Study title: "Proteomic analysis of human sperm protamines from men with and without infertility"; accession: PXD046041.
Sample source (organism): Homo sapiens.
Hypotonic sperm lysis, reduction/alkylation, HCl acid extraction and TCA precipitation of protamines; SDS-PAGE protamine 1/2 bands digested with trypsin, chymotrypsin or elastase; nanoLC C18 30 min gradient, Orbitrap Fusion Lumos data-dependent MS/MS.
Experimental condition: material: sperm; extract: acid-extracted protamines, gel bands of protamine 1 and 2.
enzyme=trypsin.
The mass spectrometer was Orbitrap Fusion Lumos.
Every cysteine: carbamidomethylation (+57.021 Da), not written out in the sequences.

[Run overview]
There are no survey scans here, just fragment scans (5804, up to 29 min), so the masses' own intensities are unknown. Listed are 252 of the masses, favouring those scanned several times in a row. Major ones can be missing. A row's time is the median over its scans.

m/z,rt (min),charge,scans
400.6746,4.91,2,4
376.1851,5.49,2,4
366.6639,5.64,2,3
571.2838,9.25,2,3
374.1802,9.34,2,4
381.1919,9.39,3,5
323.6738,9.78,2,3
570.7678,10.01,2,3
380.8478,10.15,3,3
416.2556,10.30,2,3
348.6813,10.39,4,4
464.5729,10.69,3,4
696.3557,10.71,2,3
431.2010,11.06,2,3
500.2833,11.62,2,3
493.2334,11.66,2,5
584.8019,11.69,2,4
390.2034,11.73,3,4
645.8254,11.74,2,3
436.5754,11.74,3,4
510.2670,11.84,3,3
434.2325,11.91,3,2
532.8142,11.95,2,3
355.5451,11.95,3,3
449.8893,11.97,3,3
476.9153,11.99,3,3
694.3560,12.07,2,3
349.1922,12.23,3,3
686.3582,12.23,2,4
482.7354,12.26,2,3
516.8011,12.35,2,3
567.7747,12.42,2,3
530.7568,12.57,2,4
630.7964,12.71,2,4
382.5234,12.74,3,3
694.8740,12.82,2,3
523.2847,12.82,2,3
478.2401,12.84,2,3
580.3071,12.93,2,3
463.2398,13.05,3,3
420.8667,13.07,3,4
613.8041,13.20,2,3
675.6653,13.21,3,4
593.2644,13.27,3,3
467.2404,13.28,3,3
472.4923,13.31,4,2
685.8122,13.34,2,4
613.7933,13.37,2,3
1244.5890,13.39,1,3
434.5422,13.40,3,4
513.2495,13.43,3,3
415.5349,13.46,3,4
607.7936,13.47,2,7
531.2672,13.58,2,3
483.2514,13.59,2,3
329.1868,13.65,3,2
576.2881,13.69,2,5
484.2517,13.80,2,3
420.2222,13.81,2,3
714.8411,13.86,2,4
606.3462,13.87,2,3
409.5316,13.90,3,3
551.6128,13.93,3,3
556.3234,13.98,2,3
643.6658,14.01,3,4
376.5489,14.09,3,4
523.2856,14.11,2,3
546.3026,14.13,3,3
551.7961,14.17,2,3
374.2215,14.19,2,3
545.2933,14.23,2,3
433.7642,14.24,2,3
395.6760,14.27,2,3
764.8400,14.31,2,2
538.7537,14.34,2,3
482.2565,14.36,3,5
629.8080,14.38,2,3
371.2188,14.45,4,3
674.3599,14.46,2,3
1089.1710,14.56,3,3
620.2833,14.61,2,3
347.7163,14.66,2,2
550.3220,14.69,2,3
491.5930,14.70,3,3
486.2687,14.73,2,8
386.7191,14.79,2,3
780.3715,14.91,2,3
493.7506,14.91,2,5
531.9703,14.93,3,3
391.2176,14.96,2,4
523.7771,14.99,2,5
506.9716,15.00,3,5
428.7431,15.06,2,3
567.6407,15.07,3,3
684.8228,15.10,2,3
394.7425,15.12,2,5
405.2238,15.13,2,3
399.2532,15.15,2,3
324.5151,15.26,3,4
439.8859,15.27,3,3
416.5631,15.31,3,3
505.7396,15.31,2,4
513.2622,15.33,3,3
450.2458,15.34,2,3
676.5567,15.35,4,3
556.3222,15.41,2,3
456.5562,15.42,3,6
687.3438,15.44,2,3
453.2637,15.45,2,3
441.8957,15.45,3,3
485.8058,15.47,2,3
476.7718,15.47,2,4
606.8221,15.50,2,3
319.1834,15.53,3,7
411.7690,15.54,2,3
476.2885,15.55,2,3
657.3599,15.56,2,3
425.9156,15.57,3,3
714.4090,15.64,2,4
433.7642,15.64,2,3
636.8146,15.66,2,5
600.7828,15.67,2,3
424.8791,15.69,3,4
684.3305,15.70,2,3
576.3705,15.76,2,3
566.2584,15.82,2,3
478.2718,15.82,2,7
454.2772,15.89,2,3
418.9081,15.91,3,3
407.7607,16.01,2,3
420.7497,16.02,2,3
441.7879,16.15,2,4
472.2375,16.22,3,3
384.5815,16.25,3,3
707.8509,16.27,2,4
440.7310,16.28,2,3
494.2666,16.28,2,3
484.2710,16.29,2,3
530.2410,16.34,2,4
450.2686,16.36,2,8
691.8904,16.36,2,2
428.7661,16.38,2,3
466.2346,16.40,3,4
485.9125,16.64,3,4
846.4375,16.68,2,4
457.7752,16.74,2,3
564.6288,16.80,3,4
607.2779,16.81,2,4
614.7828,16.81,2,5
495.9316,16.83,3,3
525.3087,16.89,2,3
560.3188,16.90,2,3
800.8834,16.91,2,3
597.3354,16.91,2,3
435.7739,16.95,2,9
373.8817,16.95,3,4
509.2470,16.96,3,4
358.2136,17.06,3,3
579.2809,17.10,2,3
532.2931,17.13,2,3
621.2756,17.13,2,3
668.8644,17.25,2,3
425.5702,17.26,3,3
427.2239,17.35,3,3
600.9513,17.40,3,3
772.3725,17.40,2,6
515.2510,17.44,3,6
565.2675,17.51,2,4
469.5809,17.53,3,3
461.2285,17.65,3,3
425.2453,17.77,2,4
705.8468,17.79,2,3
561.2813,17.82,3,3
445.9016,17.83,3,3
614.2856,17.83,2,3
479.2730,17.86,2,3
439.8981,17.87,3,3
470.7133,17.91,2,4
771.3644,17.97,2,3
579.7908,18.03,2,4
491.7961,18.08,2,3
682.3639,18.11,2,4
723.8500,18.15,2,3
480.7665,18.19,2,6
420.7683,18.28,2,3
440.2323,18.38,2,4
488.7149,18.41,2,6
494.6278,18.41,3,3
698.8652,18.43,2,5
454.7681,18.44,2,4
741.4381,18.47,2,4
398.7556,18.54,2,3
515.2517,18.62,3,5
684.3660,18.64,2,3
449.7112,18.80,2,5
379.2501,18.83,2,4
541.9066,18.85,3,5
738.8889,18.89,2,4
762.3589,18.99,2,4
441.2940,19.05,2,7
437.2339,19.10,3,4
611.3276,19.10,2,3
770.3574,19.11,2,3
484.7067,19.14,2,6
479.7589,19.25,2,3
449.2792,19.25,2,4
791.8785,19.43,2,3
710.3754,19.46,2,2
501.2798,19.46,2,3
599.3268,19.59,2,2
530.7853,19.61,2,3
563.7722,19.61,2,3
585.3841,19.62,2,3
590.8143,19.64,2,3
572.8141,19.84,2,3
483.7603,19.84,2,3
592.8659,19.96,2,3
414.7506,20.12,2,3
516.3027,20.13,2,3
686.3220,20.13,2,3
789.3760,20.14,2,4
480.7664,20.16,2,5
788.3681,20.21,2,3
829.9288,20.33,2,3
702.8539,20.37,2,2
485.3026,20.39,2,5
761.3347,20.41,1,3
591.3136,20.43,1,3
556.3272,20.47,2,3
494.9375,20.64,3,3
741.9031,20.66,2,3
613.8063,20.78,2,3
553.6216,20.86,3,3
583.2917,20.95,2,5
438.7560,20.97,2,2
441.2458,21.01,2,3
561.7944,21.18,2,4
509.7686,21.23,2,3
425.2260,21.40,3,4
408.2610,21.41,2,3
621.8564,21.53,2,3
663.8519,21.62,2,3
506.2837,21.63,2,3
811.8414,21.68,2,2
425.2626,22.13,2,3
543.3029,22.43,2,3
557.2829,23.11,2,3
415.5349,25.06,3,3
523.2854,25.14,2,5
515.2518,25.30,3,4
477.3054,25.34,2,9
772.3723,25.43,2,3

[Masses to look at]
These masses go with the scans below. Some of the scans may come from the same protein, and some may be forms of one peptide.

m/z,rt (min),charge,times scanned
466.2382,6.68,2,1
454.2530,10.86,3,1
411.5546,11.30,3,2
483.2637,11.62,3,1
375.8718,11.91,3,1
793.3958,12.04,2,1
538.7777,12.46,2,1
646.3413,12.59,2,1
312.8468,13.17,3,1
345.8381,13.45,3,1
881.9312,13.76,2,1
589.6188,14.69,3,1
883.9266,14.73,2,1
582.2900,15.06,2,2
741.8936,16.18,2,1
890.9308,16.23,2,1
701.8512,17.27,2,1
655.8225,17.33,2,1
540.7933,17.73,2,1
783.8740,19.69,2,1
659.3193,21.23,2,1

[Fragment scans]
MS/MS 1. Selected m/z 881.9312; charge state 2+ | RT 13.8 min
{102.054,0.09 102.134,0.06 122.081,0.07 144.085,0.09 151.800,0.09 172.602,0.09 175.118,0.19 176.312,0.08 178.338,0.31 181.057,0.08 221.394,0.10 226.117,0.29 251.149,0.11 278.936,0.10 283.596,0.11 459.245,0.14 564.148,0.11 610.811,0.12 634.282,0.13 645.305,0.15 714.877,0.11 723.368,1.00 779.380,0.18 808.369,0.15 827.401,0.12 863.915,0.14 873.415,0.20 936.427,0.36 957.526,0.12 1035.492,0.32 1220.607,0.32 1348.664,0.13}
Assignment: TSEPQGKVQYGEHFR (confidence 0.99)
Protein: Protein FAM209A (FAM209A, Q5JX71)
Fragment assignments: imm E 102.054, y1 175.118, int PQ 226.117, y3 459.245, y10²⁺ 610.811, y5 645.305, y12²⁺ 723.368, y13-NH3²⁺ 779.380, y6 808.369, p-NH3²⁺ 873.415, y7 936.427, y8 1035.492, y10 1220.607, y11 1348.664

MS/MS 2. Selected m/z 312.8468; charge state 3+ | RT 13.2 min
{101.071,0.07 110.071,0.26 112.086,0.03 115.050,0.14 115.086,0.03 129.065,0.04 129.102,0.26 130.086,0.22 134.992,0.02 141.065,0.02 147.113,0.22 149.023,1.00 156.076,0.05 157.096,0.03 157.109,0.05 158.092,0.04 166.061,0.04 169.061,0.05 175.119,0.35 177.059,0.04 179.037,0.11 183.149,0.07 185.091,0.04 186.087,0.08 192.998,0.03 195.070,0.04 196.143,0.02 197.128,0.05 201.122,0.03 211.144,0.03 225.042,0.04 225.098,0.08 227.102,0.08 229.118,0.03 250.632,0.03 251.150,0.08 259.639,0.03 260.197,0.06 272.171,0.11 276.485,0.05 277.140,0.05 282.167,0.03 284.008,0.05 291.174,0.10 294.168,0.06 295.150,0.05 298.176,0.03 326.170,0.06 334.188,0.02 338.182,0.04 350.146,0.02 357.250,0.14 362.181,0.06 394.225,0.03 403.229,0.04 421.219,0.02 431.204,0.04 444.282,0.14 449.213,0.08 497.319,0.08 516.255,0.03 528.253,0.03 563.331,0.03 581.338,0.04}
Assignment: GGQLHSPLK (confidence 0.99)
Protein: Protein FAM209A (FAM209A, Q5JX71)
Fragment assignments: imm Q 101.071, imm H 110.071, b2 115.050, y1-H2O 129.102, y1-NH3 130.086, y1 147.113, b3-H2O 225.098, y2 260.197, y5-H2O²⁺ 282.167, y5²⁺ 291.174, int SPL 298.176, b4-H2O 338.182, y3 357.250, y7-NH3²⁺ 403.229, y4 444.282, y5-H2O 563.331, y5 581.338

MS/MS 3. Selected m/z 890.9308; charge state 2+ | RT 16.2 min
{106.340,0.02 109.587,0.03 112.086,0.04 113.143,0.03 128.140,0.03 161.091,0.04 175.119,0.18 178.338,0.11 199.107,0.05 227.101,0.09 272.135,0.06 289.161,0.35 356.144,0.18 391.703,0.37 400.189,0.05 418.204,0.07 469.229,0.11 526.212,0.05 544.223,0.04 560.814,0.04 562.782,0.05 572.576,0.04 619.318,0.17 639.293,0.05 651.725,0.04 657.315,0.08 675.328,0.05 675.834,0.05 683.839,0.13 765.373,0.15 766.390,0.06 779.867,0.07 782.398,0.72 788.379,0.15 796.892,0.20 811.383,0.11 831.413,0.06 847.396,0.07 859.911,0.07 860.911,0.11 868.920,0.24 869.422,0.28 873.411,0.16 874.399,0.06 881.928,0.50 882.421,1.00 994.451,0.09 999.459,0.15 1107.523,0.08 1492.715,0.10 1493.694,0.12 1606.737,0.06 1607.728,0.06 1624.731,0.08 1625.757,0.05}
Assignment: TSPEELLNDHARENR (confidence 0.99)
Protein: Sperm protein associated with the nucleus on the X chromosome B1 (SPANXB1, Q9NS25) (or a close relative)
Fragment assignments: imm R-NH3 112.086, a2 161.091, y1 175.119, int PE-CO 199.107, int PE 227.101, y2-NH3 272.135, y2 289.161, int PEE 356.144, y3-H2O 400.189, y3 418.204, int PEEL 469.229, b5-H2O 526.212, b5 544.223, y9²⁺ 562.782, y10²⁺ 619.318, b6-H2O 639.293, b6 657.315, y11-NH3²⁺ 675.328, y11-NH3²⁺ iso1 675.834, y11²⁺ 683.839, y6-NH3 765.373, y6 782.398, y13-NH3²⁺ 788.379, y13²⁺ 796.892, y14-H2O²⁺ 831.413, p-H2O²⁺ 881.928, p-NH3²⁺ 882.421, y8-NH3 994.451, b9 999.459, y9-NH3 1107.523, b13 1492.715, b14 1606.737, b14 iso1 1607.728

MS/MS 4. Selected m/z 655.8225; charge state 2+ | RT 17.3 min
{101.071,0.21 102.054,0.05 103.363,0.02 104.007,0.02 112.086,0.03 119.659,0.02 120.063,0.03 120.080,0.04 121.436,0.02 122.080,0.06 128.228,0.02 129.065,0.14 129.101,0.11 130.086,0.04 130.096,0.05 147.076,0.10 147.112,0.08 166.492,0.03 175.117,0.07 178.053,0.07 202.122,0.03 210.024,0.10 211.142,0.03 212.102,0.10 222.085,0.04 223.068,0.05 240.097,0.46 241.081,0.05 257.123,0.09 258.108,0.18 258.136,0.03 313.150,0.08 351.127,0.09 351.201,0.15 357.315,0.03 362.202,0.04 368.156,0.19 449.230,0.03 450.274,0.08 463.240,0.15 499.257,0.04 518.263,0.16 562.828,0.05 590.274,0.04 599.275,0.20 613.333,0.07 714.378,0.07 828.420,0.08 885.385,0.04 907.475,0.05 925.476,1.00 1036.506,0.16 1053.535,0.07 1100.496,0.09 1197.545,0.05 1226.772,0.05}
Assignment: EQQPNTYVGFK (confidence 0.99)
Protein: High mobility group protein B4 (HMGB4, Q8WW32)
Fragment assignments: imm Q 101.071, a1 102.054, imm F 120.080, y1-H2O 129.101, y1-NH3 130.086, y1 147.112, int PN 212.102, b2-H2O 240.097, b2-NH3 241.081, int QQ 257.123, b2 258.108, int PNT 313.150, y3 351.201, b3-H2O 368.156, y4 450.274, y8²⁺ 463.240, y9-H2O²⁺ 518.263, y5 613.333, y6 714.378, y7 828.420, y8-H2O 907.475, y8 925.476, y9-NH3 1036.506, y9 1053.535

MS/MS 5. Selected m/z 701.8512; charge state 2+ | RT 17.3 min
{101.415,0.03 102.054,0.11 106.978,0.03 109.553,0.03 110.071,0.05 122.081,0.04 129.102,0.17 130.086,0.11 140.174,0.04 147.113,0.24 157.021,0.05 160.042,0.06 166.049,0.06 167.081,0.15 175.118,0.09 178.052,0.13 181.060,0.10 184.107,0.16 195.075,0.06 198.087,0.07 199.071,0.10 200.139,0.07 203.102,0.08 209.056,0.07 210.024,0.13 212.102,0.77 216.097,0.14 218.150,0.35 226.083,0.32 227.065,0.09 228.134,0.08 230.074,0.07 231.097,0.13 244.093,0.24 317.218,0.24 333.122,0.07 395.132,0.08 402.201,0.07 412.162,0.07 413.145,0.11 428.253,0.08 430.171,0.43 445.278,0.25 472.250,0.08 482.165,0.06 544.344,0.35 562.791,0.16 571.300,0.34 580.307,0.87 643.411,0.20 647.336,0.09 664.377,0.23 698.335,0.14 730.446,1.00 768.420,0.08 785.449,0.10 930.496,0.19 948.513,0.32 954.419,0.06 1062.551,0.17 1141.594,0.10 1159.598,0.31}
Assignment: ENPNW(diox)SVVQVAK (confidence 0.90)
Protein: High mobility group protein B4 (HMGB4, Q8WW32)
Fragment assignments: a1 102.054, y1-H2O 129.102, y1-NH3 130.086, y1 147.113, int NP-CO 184.107, y2-H2O 200.139, int NP 212.102, a2 216.097, y2 218.150, b2-H2O 226.083, b2-NH3 227.065, int VQ 228.134, b2 244.093, y3 317.218, y4-NH3 428.253, int PNW(diox) 430.171, y4 445.278, y5 544.344, y10-H2O²⁺ 571.300, y10²⁺ 580.307, y6 643.411, y7 730.446, y8-H2O 930.496, y8 948.513, y9 1062.551, y10-H2O 1141.594, y10 1159.598

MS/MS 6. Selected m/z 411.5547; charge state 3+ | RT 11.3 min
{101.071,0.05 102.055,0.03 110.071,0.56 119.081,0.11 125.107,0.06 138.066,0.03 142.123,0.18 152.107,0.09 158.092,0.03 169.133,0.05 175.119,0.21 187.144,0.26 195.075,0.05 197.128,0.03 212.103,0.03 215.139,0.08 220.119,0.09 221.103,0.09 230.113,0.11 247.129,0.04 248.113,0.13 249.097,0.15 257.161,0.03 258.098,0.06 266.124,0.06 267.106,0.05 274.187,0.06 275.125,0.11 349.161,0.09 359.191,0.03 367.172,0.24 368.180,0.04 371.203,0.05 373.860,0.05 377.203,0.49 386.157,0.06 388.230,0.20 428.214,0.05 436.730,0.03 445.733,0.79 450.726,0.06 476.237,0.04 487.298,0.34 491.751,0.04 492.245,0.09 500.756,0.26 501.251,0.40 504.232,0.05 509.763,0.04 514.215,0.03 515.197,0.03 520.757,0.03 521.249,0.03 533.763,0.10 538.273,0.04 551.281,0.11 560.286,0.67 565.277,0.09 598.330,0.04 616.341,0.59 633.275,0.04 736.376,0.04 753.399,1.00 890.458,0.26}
Assignment: LTQHHEVNVR (confidence 0.99)
Protein: Histone H1t (H1-6, P22492)
Fragment assignments: imm Q 101.071, imm E 102.055, imm H 110.071, y1-NH3 158.092, y1 175.119, a2 187.144, b2-H2O 197.128, int TQ-H2O 212.103, b2 215.139, int TQ 230.113, int HH-CO 247.129, int HE-H2O 249.097, y2-NH3 257.161, int QH 266.124, int HE 267.106, y2 274.187, int HH 275.125, int TQH-H2O 349.161, int TQH 367.172, y3-NH3 371.203, y9³⁺ 373.860, y6²⁺ 377.203, y3 388.230, y7-H2O²⁺ 436.730, y7²⁺ 445.733, y4 487.298, y8-H2O²⁺ 500.756, y8-NH3²⁺ 501.251, int TQHH 504.232, y8²⁺ 509.763, y9-H2O²⁺ 551.281, y9²⁺ 560.286, y5-H2O 598.330, y5 616.341, y6-NH3 736.376, y6 753.399, y7 890.458

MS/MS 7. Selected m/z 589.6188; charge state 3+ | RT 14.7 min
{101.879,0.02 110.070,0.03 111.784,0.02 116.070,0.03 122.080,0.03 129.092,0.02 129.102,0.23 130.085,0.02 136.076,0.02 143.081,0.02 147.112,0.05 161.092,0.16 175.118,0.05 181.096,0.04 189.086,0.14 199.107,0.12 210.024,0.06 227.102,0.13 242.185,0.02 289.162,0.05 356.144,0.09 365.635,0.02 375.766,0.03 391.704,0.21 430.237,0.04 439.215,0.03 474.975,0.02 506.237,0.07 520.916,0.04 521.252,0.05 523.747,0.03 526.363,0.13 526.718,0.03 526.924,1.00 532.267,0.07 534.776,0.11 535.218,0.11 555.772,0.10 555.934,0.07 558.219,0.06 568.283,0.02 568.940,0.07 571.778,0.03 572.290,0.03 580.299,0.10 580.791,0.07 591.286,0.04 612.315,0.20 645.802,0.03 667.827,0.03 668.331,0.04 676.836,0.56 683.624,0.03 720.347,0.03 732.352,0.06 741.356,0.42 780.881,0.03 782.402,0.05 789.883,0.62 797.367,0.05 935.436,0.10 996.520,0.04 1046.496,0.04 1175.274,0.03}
Assignment: TSPEELVNDHARENR (confidence 0.99)
Protein: Sperm protein associated with the nucleus on the X chromosome C (SPANXC, Q9NY87)
Fragment assignments: imm H 110.070, a2 161.092, y1 175.118, b2 189.086, int PE-CO 199.107, int PE 227.102, y2 289.162, int PEE 356.144, y6²⁺ 391.704, y8²⁺ 506.237, y13³⁺ 526.924, y9²⁺ 555.772, y14³⁺ 555.934, y10²⁺ 612.315, y11-H2O²⁺ 667.827, y11-H2O²⁺ iso1 668.331, y11²⁺ 676.836, y12-H2O²⁺ 732.352, y12²⁺ 741.356, y13-H2O²⁺ 780.881, y6 782.402, y13²⁺ 789.883

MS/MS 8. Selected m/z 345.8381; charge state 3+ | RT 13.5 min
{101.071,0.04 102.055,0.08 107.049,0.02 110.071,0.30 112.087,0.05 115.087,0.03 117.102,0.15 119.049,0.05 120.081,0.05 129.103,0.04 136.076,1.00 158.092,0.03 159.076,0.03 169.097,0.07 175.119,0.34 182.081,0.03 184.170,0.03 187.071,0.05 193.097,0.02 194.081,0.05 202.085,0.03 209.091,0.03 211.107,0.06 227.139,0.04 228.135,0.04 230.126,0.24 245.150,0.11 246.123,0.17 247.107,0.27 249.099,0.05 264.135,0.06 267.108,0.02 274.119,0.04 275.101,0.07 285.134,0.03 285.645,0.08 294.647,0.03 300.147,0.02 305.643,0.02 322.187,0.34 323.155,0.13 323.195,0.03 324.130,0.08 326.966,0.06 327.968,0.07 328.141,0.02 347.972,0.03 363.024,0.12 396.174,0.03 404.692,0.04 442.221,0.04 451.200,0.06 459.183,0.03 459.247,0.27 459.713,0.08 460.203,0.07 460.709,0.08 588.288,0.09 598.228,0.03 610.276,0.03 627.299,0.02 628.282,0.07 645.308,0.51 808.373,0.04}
Relative to scan 1, this peptide measures about 727.36 Da lighter. Recurring here: scan 1's y1, y3, y5 and y6.
Assignment: VQYGEHFR (confidence 0.99)
Protein: Protein FAM209A (FAM209A, Q5JX71)
Fragment assignments: imm Q 101.071, imm E 102.055, imm H 110.071, imm R-NH3 112.087, imm F 120.081, imm Y 136.076, y1-NH3 158.092, int GE-CO 159.076, y1 175.119, int GE 187.071, b2-NH3 211.107, b2 228.135, y3²⁺ 230.126, int EH-H2O 249.099, int EH 267.108, int HF 285.134, y4-H2O²⁺ 285.645, y4²⁺ 294.647, y2 322.187, y5²⁺ 323.155, int GEH 324.130, y6-NH3²⁺ 396.174, y6²⁺ 404.692, y3-NH3 442.221, y3 459.247, y7-H2O²⁺ 459.713, y7-NH3²⁺ 460.203, y7-NH3²⁺ iso1 460.709, y4 588.288, y5-H2O 627.299, y5-NH3 628.282, y5 645.308, y6 808.373

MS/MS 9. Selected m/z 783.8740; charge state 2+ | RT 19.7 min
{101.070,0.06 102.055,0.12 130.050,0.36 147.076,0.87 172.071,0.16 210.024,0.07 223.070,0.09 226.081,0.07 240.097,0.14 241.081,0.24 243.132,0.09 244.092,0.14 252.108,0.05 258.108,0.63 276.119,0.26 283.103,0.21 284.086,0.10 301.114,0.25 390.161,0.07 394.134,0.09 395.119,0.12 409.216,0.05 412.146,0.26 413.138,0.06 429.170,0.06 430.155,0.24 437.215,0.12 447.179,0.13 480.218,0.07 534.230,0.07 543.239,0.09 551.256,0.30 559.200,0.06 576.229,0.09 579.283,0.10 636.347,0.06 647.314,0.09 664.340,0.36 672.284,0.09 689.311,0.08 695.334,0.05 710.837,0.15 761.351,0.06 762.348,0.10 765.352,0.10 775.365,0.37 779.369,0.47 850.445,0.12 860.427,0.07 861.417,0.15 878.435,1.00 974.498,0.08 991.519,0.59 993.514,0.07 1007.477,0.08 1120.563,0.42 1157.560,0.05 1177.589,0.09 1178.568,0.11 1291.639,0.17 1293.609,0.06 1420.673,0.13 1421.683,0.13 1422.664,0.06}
Assignment: no peptide assigned

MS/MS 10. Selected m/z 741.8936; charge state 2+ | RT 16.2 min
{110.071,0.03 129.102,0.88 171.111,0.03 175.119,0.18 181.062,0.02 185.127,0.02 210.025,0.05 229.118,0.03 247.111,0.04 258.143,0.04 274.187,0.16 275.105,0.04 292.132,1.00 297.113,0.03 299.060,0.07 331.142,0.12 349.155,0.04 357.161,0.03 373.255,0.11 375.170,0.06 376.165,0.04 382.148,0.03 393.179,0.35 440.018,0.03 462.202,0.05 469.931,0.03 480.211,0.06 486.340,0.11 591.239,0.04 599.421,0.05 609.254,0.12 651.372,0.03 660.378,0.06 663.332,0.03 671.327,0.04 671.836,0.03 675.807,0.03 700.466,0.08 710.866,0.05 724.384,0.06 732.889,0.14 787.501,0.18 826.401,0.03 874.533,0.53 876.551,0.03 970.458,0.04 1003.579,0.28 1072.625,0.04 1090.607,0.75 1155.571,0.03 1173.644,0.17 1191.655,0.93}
Assignment: M(diox)KTSESSTILVVR (confidence 0.85); else something else (confidence 0.15)
Protein: Sperm protein associated with the nucleus on the X chromosome B1 (SPANXB1, Q9NS25) (or a close relative)
Fragment assignments: y1 175.119, y2 274.187, b2-NH3 275.105, b2 292.132, y3 373.255, b3-H2O 375.170, b3 393.179, b4-H2O 462.202, b4 480.211, y4 486.340, b5-H2O 591.239, y5 599.421, b5 609.254, y12-H2O²⁺ 651.372, y12²⁺ 660.378, y6 700.466, p-H2O²⁺ 732.889, y7 787.501, y8 874.533, y9 1003.579, y10 1090.607, y11-H2O 1173.644, y11 1191.655

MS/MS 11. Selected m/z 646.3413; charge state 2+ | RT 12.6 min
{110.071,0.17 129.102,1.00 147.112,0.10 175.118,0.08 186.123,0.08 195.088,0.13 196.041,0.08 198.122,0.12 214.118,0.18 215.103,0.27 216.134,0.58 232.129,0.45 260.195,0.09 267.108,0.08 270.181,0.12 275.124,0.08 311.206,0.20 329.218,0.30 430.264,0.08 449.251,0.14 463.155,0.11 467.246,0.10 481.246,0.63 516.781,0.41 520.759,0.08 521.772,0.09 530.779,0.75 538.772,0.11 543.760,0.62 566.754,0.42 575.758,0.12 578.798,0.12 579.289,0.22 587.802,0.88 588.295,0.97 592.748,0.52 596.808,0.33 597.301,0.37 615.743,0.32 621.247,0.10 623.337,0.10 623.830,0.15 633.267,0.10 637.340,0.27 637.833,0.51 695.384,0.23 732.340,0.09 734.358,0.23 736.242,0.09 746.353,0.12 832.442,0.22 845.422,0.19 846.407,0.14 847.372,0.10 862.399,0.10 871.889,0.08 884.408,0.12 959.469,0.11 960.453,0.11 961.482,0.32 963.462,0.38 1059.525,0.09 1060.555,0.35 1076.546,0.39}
Assignment: SKLTQHHEVNV (confidence 0.99)
Protein: Histone H1t (H1-6, P22492)
Fragment assignments: imm H 110.071, b2-H2O 198.122, y2-H2O 214.118, y2-NH3 215.103, b2 216.134, y2 232.129, int HE 267.108, int HH 275.124, b3-H2O 311.206, b3 329.218, b4 430.264, b8²⁺ 481.246, b9-H2O²⁺ 521.772, b9²⁺ 530.779, y9²⁺ 538.772, b10-H2O²⁺ 578.798, y5-H2O 579.289, b10²⁺ 587.802, y5 597.301, p-H2O²⁺ 637.340, p-NH3²⁺ 637.833, b6 695.384, y6 734.358, b7 832.442, b8 961.482, y8 963.462, y9-NH3 1059.525, b9 1060.555, y9 1076.546

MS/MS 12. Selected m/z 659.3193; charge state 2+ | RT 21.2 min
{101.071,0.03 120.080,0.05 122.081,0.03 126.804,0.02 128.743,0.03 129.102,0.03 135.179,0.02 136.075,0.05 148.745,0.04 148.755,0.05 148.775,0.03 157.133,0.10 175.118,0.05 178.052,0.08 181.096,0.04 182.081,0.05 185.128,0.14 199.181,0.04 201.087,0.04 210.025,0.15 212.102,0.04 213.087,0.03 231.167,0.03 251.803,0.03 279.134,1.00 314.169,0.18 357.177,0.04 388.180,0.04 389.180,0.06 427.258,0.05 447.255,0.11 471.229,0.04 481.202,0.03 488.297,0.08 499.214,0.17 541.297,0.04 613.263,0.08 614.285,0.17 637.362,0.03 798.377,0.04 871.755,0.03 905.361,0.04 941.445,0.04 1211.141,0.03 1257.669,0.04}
Assignment: AIEINPDSAQPY (confidence 0.99)
Protein: Putative protein FAM10A4 (ST13P4, Q8IZP2) (or a close relative)
Fragment assignments: imm Q 101.071, imm Y 136.075, a2 157.133, y1 182.081, b2 185.128, int NP 212.102, int PD 213.087, y2 279.134, b3 314.169, int EIN 357.177, y3-H2O 389.180, b4 427.258, int PDSAQ 499.214, b5 541.297

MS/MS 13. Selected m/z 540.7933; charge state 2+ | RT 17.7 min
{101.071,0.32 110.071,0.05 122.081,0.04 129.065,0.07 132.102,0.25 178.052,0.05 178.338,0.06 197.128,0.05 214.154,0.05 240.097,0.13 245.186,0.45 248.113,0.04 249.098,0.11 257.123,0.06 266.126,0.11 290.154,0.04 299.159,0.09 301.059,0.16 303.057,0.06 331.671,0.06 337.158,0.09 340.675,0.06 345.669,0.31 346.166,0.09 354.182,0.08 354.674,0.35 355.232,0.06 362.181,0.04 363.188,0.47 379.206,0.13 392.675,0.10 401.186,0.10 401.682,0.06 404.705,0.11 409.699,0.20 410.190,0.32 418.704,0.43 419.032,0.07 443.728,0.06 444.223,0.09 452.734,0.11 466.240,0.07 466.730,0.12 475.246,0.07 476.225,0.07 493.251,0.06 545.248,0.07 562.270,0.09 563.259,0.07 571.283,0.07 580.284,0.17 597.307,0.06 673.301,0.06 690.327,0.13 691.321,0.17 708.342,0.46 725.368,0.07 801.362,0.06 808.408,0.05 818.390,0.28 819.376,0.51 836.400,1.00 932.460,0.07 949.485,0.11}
Assignment: no confident match

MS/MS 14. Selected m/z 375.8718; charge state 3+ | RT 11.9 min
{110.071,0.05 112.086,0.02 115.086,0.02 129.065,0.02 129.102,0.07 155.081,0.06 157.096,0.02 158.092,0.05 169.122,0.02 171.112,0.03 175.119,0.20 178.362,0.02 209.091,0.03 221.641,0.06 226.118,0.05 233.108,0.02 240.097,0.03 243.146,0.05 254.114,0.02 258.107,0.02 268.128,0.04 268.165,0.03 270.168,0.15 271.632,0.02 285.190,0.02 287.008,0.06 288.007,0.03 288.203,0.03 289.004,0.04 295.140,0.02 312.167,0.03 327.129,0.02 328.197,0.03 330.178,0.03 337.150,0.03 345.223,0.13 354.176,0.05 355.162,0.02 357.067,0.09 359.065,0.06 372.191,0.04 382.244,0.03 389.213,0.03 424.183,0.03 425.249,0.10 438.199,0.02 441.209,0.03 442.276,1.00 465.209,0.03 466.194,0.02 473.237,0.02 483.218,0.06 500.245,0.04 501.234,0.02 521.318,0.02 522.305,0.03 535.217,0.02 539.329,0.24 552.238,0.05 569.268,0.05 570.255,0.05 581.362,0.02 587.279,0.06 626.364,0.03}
Assignment: NKEQSPPGLR (confidence 0.99)
Protein: Protein FAM209A (FAM209A, Q5JX71) (or a close relative)
Fragment assignments: imm R-NH3 112.086, int PG 155.081, y1-NH3 158.092, int GL 171.112, y1 175.119, y4²⁺ 221.641, b2-NH3 226.118, int EQ-H2O 240.097, b2 243.146, int EQ 258.107, int PGL 268.165, y5²⁺ 270.168, y2 288.203, y3-NH3 328.197, y3 345.223, b3-H2O 354.176, b3-NH3 355.162, b3 372.191, y4-NH3 425.249, y4 442.276, int KEQS 473.237, b4-NH3 483.218, b4 500.245, y5-NH3 522.305, y5 539.329, b5-H2O 569.268, b5-NH3 570.255, b5 587.279, y6 626.364

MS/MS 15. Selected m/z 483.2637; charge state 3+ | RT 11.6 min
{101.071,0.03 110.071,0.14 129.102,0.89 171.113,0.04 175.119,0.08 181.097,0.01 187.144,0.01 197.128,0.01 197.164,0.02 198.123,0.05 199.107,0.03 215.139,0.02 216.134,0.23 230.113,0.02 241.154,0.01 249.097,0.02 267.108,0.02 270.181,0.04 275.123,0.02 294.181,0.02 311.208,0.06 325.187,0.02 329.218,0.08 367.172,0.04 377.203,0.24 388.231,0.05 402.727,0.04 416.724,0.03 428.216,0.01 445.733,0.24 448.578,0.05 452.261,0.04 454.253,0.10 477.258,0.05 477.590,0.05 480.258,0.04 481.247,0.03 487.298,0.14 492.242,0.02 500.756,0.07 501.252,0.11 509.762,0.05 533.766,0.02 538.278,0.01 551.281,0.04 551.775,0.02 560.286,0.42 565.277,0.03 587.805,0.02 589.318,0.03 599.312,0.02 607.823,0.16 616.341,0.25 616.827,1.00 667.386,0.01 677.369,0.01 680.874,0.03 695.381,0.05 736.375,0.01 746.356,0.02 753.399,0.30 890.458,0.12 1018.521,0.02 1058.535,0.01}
Compared with scan 11, the neutral mass is about 156.10 Da heavier. The peaks in common include scan 11's b2, b3, b6, b8²⁺ and b10²⁺. Shifted by that mass, divided by the ion's charge: scan 11's y2 to 388.231 (y3 here), y5 to 753.399 (y6 here), y6 to 890.458 (y7 here), y9²⁺ to 616.827 (y10²⁺ here).
Assignment: SKLTQHHEVNVR (confidence 0.99)
Protein: Histone H1t (H1-6, P22492)
Fragment assignments: imm Q 101.071, imm H 110.071, y1 175.119, int LT-CO 187.144, int LT-H2O 197.128, b2-H2O 198.123, b2-NH3 199.107, int LT 215.139, b2 216.134, int TQ 230.113, int HE-H2O 249.097, int HE 267.108, int HH 275.123, b3-H2O 311.208, b3 329.218, int TQH 367.172, y6²⁺ 377.203, y3 388.231, b7²⁺ 416.724, y7²⁺ 445.733, y11³⁺ 454.253, p-H2O³⁺ 477.258, p-NH3³⁺ 477.590, int LTQH 480.258, b8²⁺ 481.247, y4 487.298, y8-H2O²⁺ 500.756, y8-NH3²⁺ 501.252, y8²⁺ 509.762, y9-H2O²⁺ 551.281, y9-NH3²⁺ 551.775, y9²⁺ 560.286, b10²⁺ 587.805, y5-NH3 599.312, y10-H2O²⁺ 607.823, y5 616.341, y10²⁺ 616.827, a6 667.386, b6-H2O 677.369, y11²⁺ 680.874, b6 695.381, y6-NH3 736.375, y6 753.399, y7 890.458, y8 1018.521

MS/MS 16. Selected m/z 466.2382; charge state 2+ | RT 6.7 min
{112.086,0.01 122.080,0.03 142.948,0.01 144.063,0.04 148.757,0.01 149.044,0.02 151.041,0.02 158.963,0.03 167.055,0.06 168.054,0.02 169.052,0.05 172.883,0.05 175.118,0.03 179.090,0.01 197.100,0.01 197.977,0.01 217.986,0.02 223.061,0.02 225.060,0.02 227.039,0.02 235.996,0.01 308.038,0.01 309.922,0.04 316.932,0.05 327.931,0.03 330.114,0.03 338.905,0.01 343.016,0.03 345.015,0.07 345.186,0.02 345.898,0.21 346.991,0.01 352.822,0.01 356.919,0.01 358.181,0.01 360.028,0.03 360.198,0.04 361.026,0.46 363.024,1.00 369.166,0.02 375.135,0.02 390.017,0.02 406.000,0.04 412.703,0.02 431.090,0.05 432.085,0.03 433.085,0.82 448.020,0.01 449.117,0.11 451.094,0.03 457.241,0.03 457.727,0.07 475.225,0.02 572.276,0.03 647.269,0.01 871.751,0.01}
Assignment: KRGDDANR (confidence 0.90)
Protein: Spermatid nuclear transition protein 1 (TNP1, P09430)
Fragment assignments: imm R-NH3 112.086, y1 175.118, y3 360.198, p-NH3²⁺ 457.727, y4 475.225, b5 572.276, y6 647.269

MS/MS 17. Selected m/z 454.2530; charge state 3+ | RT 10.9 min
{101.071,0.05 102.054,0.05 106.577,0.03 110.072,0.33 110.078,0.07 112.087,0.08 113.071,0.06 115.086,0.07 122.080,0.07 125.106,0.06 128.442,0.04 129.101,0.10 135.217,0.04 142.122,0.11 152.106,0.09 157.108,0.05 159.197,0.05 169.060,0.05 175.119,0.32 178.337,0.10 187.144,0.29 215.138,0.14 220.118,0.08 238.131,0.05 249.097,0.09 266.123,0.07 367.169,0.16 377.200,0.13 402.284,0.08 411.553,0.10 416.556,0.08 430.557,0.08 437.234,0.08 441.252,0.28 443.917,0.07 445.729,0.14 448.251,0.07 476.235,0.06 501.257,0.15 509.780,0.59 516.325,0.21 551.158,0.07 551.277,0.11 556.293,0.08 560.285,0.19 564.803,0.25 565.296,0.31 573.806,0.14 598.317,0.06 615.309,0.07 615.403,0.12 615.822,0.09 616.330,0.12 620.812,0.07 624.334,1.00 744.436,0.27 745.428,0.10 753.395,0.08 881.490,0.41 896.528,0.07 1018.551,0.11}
Against scan 6, this peptide measures about 128.09 Da heavier. Recurring here: that scan's b2. Shifted by that mass: scan 6's y2 to 402.284 (y3 here), y3 to 516.325 (y4 here), y4 to 615.403 (y5 here), y5 to 744.436 (y6 here), y6 to 881.490 (y7 here).
Assignment: LTQHHEVNVRK (confidence 0.99)
Protein: Histone H1t (H1-6, P22492)
Fragment assignments: imm Q 101.071, imm E 102.054, imm H 110.072, imm R-NH3 112.087, y1-H2O 129.101, a2 187.144, b2 215.138, int QH-CO 238.131, int QH 266.123, int TQH 367.169, y3 402.284, y10³⁺ 416.556, y7²⁺ 441.252, p-H2O³⁺ 448.251, y8²⁺ 509.780, y4 516.325, y9-H2O²⁺ 564.803, y9-NH3²⁺ 565.296, y9²⁺ 573.806, y5 615.403, y10-NH3²⁺ 615.822, y10-NH3²⁺ iso1 616.330, y10²⁺ 624.334, y6 744.436, y7 881.490, y8 1018.551

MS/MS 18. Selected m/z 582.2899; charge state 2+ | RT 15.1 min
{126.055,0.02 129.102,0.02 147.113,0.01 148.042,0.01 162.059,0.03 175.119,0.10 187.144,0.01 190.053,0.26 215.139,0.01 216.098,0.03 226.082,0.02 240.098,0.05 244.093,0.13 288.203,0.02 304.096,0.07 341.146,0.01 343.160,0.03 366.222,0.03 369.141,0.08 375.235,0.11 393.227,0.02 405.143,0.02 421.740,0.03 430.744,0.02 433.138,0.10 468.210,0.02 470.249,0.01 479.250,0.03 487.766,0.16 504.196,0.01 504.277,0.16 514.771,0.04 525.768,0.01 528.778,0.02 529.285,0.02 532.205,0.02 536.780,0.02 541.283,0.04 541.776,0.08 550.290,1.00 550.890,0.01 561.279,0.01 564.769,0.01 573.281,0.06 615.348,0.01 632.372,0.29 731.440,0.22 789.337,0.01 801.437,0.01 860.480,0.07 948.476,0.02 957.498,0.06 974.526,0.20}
Assignment: (ac)-M(ox)NEVKESLR (confidence 0.99)
Protein: Sperm acrosome-associated protein 9 (SPACA9, Q96E40)
Fragment assignments: a1 162.059, y1 175.119, b1 190.053, int NE-CO 216.098, int NE-H2O 226.082, b2-CH4SO 240.098, int NE 244.093, y2 288.203, b2 304.096, int NEV 343.160, y6²⁺ 366.222, b3-CH4SO 369.141, y3 375.235, a3 405.143, y7-H2O²⁺ 421.740, y7²⁺ 430.744, b3 433.138, b4-CH4SO 468.210, y8-NH3²⁺ 479.250, y8²⁺ 487.766, y4 504.277, b4 532.205, p-CH4SO²⁺ 550.290, p-H2O²⁺ 573.281, y5-NH3 615.348, y5 632.372, y6 731.440, b6 789.337, y7 860.480, y8-NH3 957.498, y8 974.526

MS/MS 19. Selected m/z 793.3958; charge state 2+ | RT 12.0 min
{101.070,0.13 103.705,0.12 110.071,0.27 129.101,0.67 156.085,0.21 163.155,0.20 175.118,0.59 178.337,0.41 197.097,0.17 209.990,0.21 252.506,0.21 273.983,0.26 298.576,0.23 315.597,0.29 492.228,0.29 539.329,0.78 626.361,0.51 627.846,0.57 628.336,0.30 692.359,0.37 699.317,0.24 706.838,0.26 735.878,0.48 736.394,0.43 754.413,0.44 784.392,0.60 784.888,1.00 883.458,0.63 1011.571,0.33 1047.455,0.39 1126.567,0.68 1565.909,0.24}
Relative to scan 14, the neutral mass is about 460.18 Da heavier. Recurring here: that scan's y1, y5 and y6. Shifted by that mass: that scan's b5 to 1047.455 (b9 here).
Assignment: DSEKN(deam)KEQSPPGLR (confidence 0.98)
Protein: Protein FAM209A (FAM209A, Q5JX71) (or a close relative)
Fragment assignments: imm Q 101.070, y1 175.118, y5 539.329, y6 626.361, y11²⁺ 627.846, y12²⁺ 692.359, y13²⁺ 735.878, y7 754.413, p-H2O²⁺ 784.392, p-NH3²⁺ 784.888, y8 883.458, y9 1011.571, b9 1047.455, y10 1126.567

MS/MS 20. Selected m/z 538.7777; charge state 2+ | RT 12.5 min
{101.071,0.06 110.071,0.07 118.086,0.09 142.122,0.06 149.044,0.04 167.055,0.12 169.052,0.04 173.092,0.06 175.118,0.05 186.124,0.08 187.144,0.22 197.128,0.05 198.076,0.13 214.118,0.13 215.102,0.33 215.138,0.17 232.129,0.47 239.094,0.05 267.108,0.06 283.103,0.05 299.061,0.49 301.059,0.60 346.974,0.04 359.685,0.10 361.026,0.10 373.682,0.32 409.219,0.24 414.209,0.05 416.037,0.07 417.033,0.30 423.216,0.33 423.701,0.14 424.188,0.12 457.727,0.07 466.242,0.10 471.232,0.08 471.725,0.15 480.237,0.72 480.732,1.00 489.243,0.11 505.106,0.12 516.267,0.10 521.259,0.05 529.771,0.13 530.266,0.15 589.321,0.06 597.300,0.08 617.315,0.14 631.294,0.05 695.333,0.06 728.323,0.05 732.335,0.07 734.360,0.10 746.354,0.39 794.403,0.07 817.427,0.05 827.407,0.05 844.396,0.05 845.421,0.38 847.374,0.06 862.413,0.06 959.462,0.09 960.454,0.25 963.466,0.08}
Relative to scan 6, this peptide measures about 156.10 Da lighter. The peaks in common include that scan's b2. Shifted by that mass: scan 6's y2 to 118.086 (y1 here), y3 to 232.129 (y2 here), y6 to 597.300 (y5 here), y7 to 734.360 (y6 here).
Assignment: LTQHHEVNV (confidence 0.99)
Protein: Histone H1t (H1-6, P22492)
Fragment assignments: imm Q 101.071, imm H 110.071, y1 118.086, a2 187.144, b2-H2O 197.128, y2-H2O 214.118, y2-NH3 215.102, b2 215.138, y2 232.129, int HE 267.108, b6²⁺ 373.682, b7-H2O²⁺ 414.209, b7²⁺ 423.216, b8-H2O²⁺ 471.232, b8-NH3²⁺ 471.725, b8²⁺ 480.237, p-H2O²⁺ 529.771, p-NH3²⁺ 530.266, a5 589.321, y5 597.300, b5 617.315, y6 734.360, b6 746.354, a7 817.427, b7-H2O 827.407, y7-H2O 844.396, b7 845.421, y7 862.413, b8 959.462, y8 963.466

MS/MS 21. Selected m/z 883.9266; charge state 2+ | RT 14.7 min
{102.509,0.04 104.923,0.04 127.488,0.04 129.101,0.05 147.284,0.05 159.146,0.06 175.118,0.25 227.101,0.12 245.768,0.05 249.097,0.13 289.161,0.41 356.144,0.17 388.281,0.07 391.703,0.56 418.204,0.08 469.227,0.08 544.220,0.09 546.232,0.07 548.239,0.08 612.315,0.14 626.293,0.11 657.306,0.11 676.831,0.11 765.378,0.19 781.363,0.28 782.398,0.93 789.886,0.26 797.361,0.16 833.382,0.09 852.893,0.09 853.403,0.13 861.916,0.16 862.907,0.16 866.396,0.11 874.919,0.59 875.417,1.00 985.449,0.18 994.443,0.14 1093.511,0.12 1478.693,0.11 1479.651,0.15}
The same neutral mass as scan 7, at another charge and at about the same time. The peaks in common include that scan's y1, y2, y6, y10²⁺, y11²⁺ and y13²⁺.
Assignment: TSPEELVNDHARENR (confidence 0.98)
Protein: Sperm protein associated with the nucleus on the X chromosome C (SPANXC, Q9NY87)
Fragment assignments: y1 175.118, int PE 227.101, y2 289.161, int PEE 356.144, y3 418.204, int PEEL 469.227, b5 544.220, y10²⁺ 612.315, b6 657.306, y11²⁺ 676.831, y6-NH3 765.378, y13-NH3²⁺ 781.363, y6 782.398, y13²⁺ 789.886, b8-NH3 853.403, p-H2O²⁺ 874.919, p-NH3²⁺ 875.417, b9 985.449, y8-NH3 994.443, y9-NH3 1093.511, b13 1478.693

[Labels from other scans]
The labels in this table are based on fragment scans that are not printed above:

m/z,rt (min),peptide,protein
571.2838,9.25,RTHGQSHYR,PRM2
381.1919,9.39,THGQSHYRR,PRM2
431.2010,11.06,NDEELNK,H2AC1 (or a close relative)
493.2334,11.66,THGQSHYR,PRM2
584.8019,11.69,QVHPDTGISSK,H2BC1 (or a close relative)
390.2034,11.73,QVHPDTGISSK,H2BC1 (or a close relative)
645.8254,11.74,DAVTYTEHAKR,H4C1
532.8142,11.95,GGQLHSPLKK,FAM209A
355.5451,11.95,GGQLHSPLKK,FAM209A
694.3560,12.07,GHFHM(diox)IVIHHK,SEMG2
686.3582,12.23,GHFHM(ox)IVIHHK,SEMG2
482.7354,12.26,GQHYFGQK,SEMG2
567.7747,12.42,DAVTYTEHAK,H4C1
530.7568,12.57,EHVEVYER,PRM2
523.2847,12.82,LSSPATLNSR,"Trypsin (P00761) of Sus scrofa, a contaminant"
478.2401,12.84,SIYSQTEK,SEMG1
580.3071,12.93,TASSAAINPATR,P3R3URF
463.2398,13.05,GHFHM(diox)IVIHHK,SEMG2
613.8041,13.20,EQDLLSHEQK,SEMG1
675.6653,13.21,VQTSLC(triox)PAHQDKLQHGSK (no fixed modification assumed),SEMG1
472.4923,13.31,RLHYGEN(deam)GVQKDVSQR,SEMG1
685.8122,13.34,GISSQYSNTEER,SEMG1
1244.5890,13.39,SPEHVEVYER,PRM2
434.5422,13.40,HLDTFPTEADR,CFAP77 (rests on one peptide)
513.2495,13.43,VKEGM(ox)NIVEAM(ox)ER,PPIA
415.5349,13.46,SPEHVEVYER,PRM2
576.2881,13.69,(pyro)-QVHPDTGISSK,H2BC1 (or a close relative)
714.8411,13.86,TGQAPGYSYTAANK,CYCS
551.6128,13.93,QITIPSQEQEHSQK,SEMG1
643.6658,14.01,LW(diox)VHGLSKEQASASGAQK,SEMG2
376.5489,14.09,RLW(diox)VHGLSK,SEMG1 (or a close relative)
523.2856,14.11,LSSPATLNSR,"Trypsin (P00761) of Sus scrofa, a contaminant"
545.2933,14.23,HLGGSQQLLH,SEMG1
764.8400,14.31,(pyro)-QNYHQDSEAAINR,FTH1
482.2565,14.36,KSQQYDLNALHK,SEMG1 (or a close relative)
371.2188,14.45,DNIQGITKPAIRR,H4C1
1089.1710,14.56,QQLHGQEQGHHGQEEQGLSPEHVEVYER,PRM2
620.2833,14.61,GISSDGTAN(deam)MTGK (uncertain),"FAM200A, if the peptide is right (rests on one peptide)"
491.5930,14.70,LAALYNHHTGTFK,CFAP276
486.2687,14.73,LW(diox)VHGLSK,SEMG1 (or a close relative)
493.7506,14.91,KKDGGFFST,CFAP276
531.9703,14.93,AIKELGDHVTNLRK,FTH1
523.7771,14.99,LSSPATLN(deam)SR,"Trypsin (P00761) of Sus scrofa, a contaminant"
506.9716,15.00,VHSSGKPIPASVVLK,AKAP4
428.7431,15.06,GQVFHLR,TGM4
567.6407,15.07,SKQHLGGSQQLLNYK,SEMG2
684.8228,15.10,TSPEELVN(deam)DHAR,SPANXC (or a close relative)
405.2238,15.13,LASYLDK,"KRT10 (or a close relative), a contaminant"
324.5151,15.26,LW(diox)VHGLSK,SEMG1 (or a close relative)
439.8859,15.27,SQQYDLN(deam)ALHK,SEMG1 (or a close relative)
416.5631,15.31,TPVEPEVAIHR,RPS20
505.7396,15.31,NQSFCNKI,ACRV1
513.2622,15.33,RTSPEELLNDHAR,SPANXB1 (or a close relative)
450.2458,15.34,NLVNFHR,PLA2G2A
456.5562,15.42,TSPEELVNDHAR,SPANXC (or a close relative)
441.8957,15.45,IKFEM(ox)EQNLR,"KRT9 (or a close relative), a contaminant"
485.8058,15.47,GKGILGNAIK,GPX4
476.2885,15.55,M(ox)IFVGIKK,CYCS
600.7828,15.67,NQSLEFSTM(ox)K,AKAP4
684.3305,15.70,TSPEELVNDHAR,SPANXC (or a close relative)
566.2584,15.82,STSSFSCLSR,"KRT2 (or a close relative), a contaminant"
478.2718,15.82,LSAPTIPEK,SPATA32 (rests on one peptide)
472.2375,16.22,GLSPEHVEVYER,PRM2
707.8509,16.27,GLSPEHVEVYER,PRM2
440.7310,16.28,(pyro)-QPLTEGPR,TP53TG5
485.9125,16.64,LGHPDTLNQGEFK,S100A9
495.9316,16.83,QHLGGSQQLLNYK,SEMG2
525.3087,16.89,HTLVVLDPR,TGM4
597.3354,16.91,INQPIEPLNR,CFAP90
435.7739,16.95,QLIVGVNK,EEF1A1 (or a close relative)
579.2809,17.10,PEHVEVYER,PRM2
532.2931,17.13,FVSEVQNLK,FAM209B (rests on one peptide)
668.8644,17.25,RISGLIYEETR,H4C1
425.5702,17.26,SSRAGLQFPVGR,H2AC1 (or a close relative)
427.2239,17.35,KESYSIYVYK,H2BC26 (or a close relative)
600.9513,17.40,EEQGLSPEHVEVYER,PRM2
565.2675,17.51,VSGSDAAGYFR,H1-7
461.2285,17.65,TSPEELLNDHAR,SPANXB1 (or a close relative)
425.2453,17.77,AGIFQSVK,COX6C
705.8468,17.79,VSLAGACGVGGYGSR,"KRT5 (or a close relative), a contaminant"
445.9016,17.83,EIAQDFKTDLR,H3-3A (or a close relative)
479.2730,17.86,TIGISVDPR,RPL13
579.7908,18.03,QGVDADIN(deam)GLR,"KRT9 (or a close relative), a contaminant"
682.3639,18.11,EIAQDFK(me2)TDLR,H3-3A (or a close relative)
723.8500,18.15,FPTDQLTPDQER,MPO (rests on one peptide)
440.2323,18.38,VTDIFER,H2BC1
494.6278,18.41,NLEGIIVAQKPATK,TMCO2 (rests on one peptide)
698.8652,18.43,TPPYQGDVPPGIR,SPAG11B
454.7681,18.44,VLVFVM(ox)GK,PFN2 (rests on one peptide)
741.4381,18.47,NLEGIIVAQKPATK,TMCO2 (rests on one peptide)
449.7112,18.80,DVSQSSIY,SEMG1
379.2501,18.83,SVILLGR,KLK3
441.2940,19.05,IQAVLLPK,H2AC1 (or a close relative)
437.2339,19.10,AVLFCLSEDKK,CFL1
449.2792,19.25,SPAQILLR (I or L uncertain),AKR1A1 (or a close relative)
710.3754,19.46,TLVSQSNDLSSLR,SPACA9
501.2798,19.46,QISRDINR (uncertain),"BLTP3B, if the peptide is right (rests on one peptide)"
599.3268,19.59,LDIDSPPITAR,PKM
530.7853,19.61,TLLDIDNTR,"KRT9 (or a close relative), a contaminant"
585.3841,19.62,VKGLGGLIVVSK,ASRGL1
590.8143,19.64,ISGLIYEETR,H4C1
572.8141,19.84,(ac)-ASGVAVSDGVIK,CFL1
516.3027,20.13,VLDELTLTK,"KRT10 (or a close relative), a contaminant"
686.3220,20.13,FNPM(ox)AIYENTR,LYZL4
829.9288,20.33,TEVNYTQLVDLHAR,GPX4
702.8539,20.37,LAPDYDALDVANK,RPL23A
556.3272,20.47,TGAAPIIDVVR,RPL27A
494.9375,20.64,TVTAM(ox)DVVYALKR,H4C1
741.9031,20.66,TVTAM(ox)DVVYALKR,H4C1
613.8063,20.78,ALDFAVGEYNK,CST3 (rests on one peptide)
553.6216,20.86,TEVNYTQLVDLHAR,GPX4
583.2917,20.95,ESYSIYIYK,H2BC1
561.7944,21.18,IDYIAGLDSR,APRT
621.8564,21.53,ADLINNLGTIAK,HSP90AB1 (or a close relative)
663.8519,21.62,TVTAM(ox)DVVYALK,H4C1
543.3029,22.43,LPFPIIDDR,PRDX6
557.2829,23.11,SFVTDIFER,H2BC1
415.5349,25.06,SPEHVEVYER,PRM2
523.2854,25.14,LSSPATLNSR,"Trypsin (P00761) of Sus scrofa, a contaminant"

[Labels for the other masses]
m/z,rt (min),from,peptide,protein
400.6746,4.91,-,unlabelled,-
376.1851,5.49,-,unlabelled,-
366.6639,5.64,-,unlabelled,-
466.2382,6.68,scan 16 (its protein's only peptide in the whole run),KRGDDANR,TNP1 (rests on one peptide)
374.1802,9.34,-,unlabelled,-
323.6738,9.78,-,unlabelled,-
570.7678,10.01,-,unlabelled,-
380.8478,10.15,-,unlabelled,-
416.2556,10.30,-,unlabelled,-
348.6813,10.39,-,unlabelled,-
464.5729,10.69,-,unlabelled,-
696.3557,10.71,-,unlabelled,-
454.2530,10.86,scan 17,LTQHHEVNVRK,H1-6
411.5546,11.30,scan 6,LTQHHEVNVR,H1-6
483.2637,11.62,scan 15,SKLTQHHEVNVR,H1-6
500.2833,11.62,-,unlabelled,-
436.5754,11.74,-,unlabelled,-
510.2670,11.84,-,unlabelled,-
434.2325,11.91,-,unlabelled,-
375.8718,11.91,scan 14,NKEQSPPGLR,FAM209A (or a close relative)
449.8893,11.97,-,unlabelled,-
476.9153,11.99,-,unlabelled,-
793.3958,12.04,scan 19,DSEKN(deam)KEQSPPGLR,FAM209A (or a close relative)
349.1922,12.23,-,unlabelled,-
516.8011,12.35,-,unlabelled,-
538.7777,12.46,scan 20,LTQHHEVNV,H1-6
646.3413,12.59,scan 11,SKLTQHHEVNV,H1-6
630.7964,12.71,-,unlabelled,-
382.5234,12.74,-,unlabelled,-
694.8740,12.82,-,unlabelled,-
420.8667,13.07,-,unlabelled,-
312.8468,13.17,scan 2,GGQLHSPLK,FAM209A
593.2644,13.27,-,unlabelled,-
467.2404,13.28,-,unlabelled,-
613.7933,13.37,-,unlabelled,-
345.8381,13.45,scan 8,VQYGEHFR,FAM209A
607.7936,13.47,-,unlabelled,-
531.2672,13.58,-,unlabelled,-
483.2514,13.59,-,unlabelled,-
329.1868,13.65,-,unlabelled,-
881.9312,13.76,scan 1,TSEPQGKVQYGEHFR,FAM209A
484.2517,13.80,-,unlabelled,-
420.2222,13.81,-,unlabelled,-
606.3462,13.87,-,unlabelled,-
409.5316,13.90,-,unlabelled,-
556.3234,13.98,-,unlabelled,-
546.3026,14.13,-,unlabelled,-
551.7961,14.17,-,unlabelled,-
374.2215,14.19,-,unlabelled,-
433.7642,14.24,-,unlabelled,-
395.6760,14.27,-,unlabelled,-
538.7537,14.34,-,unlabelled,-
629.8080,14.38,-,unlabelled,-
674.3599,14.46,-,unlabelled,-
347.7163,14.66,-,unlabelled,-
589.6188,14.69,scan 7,TSPEELVNDHARENR,SPANXC
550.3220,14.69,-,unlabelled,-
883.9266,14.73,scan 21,TSPEELVNDHARENR,SPANXC
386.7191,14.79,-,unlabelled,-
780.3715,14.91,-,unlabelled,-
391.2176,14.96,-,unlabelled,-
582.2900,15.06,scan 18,(ac)-M(ox)NEVKESLR,SPACA9
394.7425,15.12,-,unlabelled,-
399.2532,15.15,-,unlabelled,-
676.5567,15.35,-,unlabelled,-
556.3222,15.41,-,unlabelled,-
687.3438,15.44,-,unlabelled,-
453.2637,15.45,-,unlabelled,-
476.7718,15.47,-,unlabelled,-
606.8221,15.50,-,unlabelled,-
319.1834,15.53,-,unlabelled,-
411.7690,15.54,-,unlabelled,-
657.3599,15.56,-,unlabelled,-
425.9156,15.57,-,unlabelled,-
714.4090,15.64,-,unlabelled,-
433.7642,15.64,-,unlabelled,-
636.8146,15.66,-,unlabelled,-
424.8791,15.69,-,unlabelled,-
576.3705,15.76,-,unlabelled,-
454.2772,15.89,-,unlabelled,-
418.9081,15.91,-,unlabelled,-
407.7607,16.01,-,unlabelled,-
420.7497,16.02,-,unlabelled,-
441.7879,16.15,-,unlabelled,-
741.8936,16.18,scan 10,M(diox)KTSESSTILVVR,SPANXB1 (or a close relative)
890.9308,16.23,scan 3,TSPEELLNDHARENR,SPANXB1 (or a close relative)
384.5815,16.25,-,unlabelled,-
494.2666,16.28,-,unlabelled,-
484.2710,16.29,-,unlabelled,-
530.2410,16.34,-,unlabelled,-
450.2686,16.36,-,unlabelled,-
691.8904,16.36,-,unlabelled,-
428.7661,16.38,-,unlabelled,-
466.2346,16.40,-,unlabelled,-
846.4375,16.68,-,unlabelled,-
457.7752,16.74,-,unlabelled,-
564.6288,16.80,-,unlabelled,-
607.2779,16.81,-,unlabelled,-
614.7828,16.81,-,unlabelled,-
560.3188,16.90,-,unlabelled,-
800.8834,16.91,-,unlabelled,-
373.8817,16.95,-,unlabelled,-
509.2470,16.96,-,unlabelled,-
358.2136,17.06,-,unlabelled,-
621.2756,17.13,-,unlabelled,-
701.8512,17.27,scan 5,ENPNW(diox)SVVQVAK,HMGB4
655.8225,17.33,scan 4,EQQPNTYVGFK,HMGB4
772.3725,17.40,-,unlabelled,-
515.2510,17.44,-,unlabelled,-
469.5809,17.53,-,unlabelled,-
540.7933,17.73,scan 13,unlabelled,-
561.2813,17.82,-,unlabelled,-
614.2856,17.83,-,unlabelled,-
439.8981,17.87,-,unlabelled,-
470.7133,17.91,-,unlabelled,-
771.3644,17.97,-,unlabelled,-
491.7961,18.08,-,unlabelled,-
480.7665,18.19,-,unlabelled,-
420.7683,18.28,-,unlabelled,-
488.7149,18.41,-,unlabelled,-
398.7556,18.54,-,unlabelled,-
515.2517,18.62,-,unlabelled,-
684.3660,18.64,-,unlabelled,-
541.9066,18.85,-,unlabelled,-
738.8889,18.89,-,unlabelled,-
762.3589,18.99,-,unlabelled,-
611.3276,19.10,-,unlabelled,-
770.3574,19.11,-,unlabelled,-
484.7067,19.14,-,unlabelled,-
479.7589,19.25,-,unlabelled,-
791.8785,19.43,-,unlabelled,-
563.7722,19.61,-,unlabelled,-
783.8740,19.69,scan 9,unlabelled,-
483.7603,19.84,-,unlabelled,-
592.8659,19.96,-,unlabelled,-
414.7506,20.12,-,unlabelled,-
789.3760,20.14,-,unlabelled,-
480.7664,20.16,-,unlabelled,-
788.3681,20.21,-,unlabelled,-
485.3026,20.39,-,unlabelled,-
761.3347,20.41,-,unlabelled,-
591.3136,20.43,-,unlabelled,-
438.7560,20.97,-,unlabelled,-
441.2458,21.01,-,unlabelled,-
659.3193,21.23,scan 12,AIEINPDSAQPY,ST13P4 (or a close relative)
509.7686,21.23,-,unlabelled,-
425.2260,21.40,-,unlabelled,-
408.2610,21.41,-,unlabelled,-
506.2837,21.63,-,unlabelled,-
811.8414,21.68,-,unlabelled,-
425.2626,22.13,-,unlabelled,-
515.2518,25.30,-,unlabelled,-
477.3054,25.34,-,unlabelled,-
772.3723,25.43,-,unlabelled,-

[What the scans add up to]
- Scans 1, 2, 8, 14 and 19: 5 peptides of Protein FAM209A (FAM209A, Q5JX71). These scans cover residues 29-43 and 78-100 of its 171 residues. 2 of the peptides could also come from a close relative.
- Scans 3 and 10: 2 peptides of Sperm protein associated with the nucleus on the X chromosome B1 (SPANXB1, Q9NS25). These scans cover residues 48-60 and 68-82 of its 103 residues. Each could also come from a close relative.
- Scans 4 and 5: 2 peptides of High mobility group protein B4 (HMGB4, Q8WW32). These scans cover residues 29-39 and 114-125 of its 186 residues.
- Scans 6, 11, 15, 17 and 20: 5 peptides of Histone H1t (H1-6, P22492). These scans cover residues 190-202 of its 207 residues.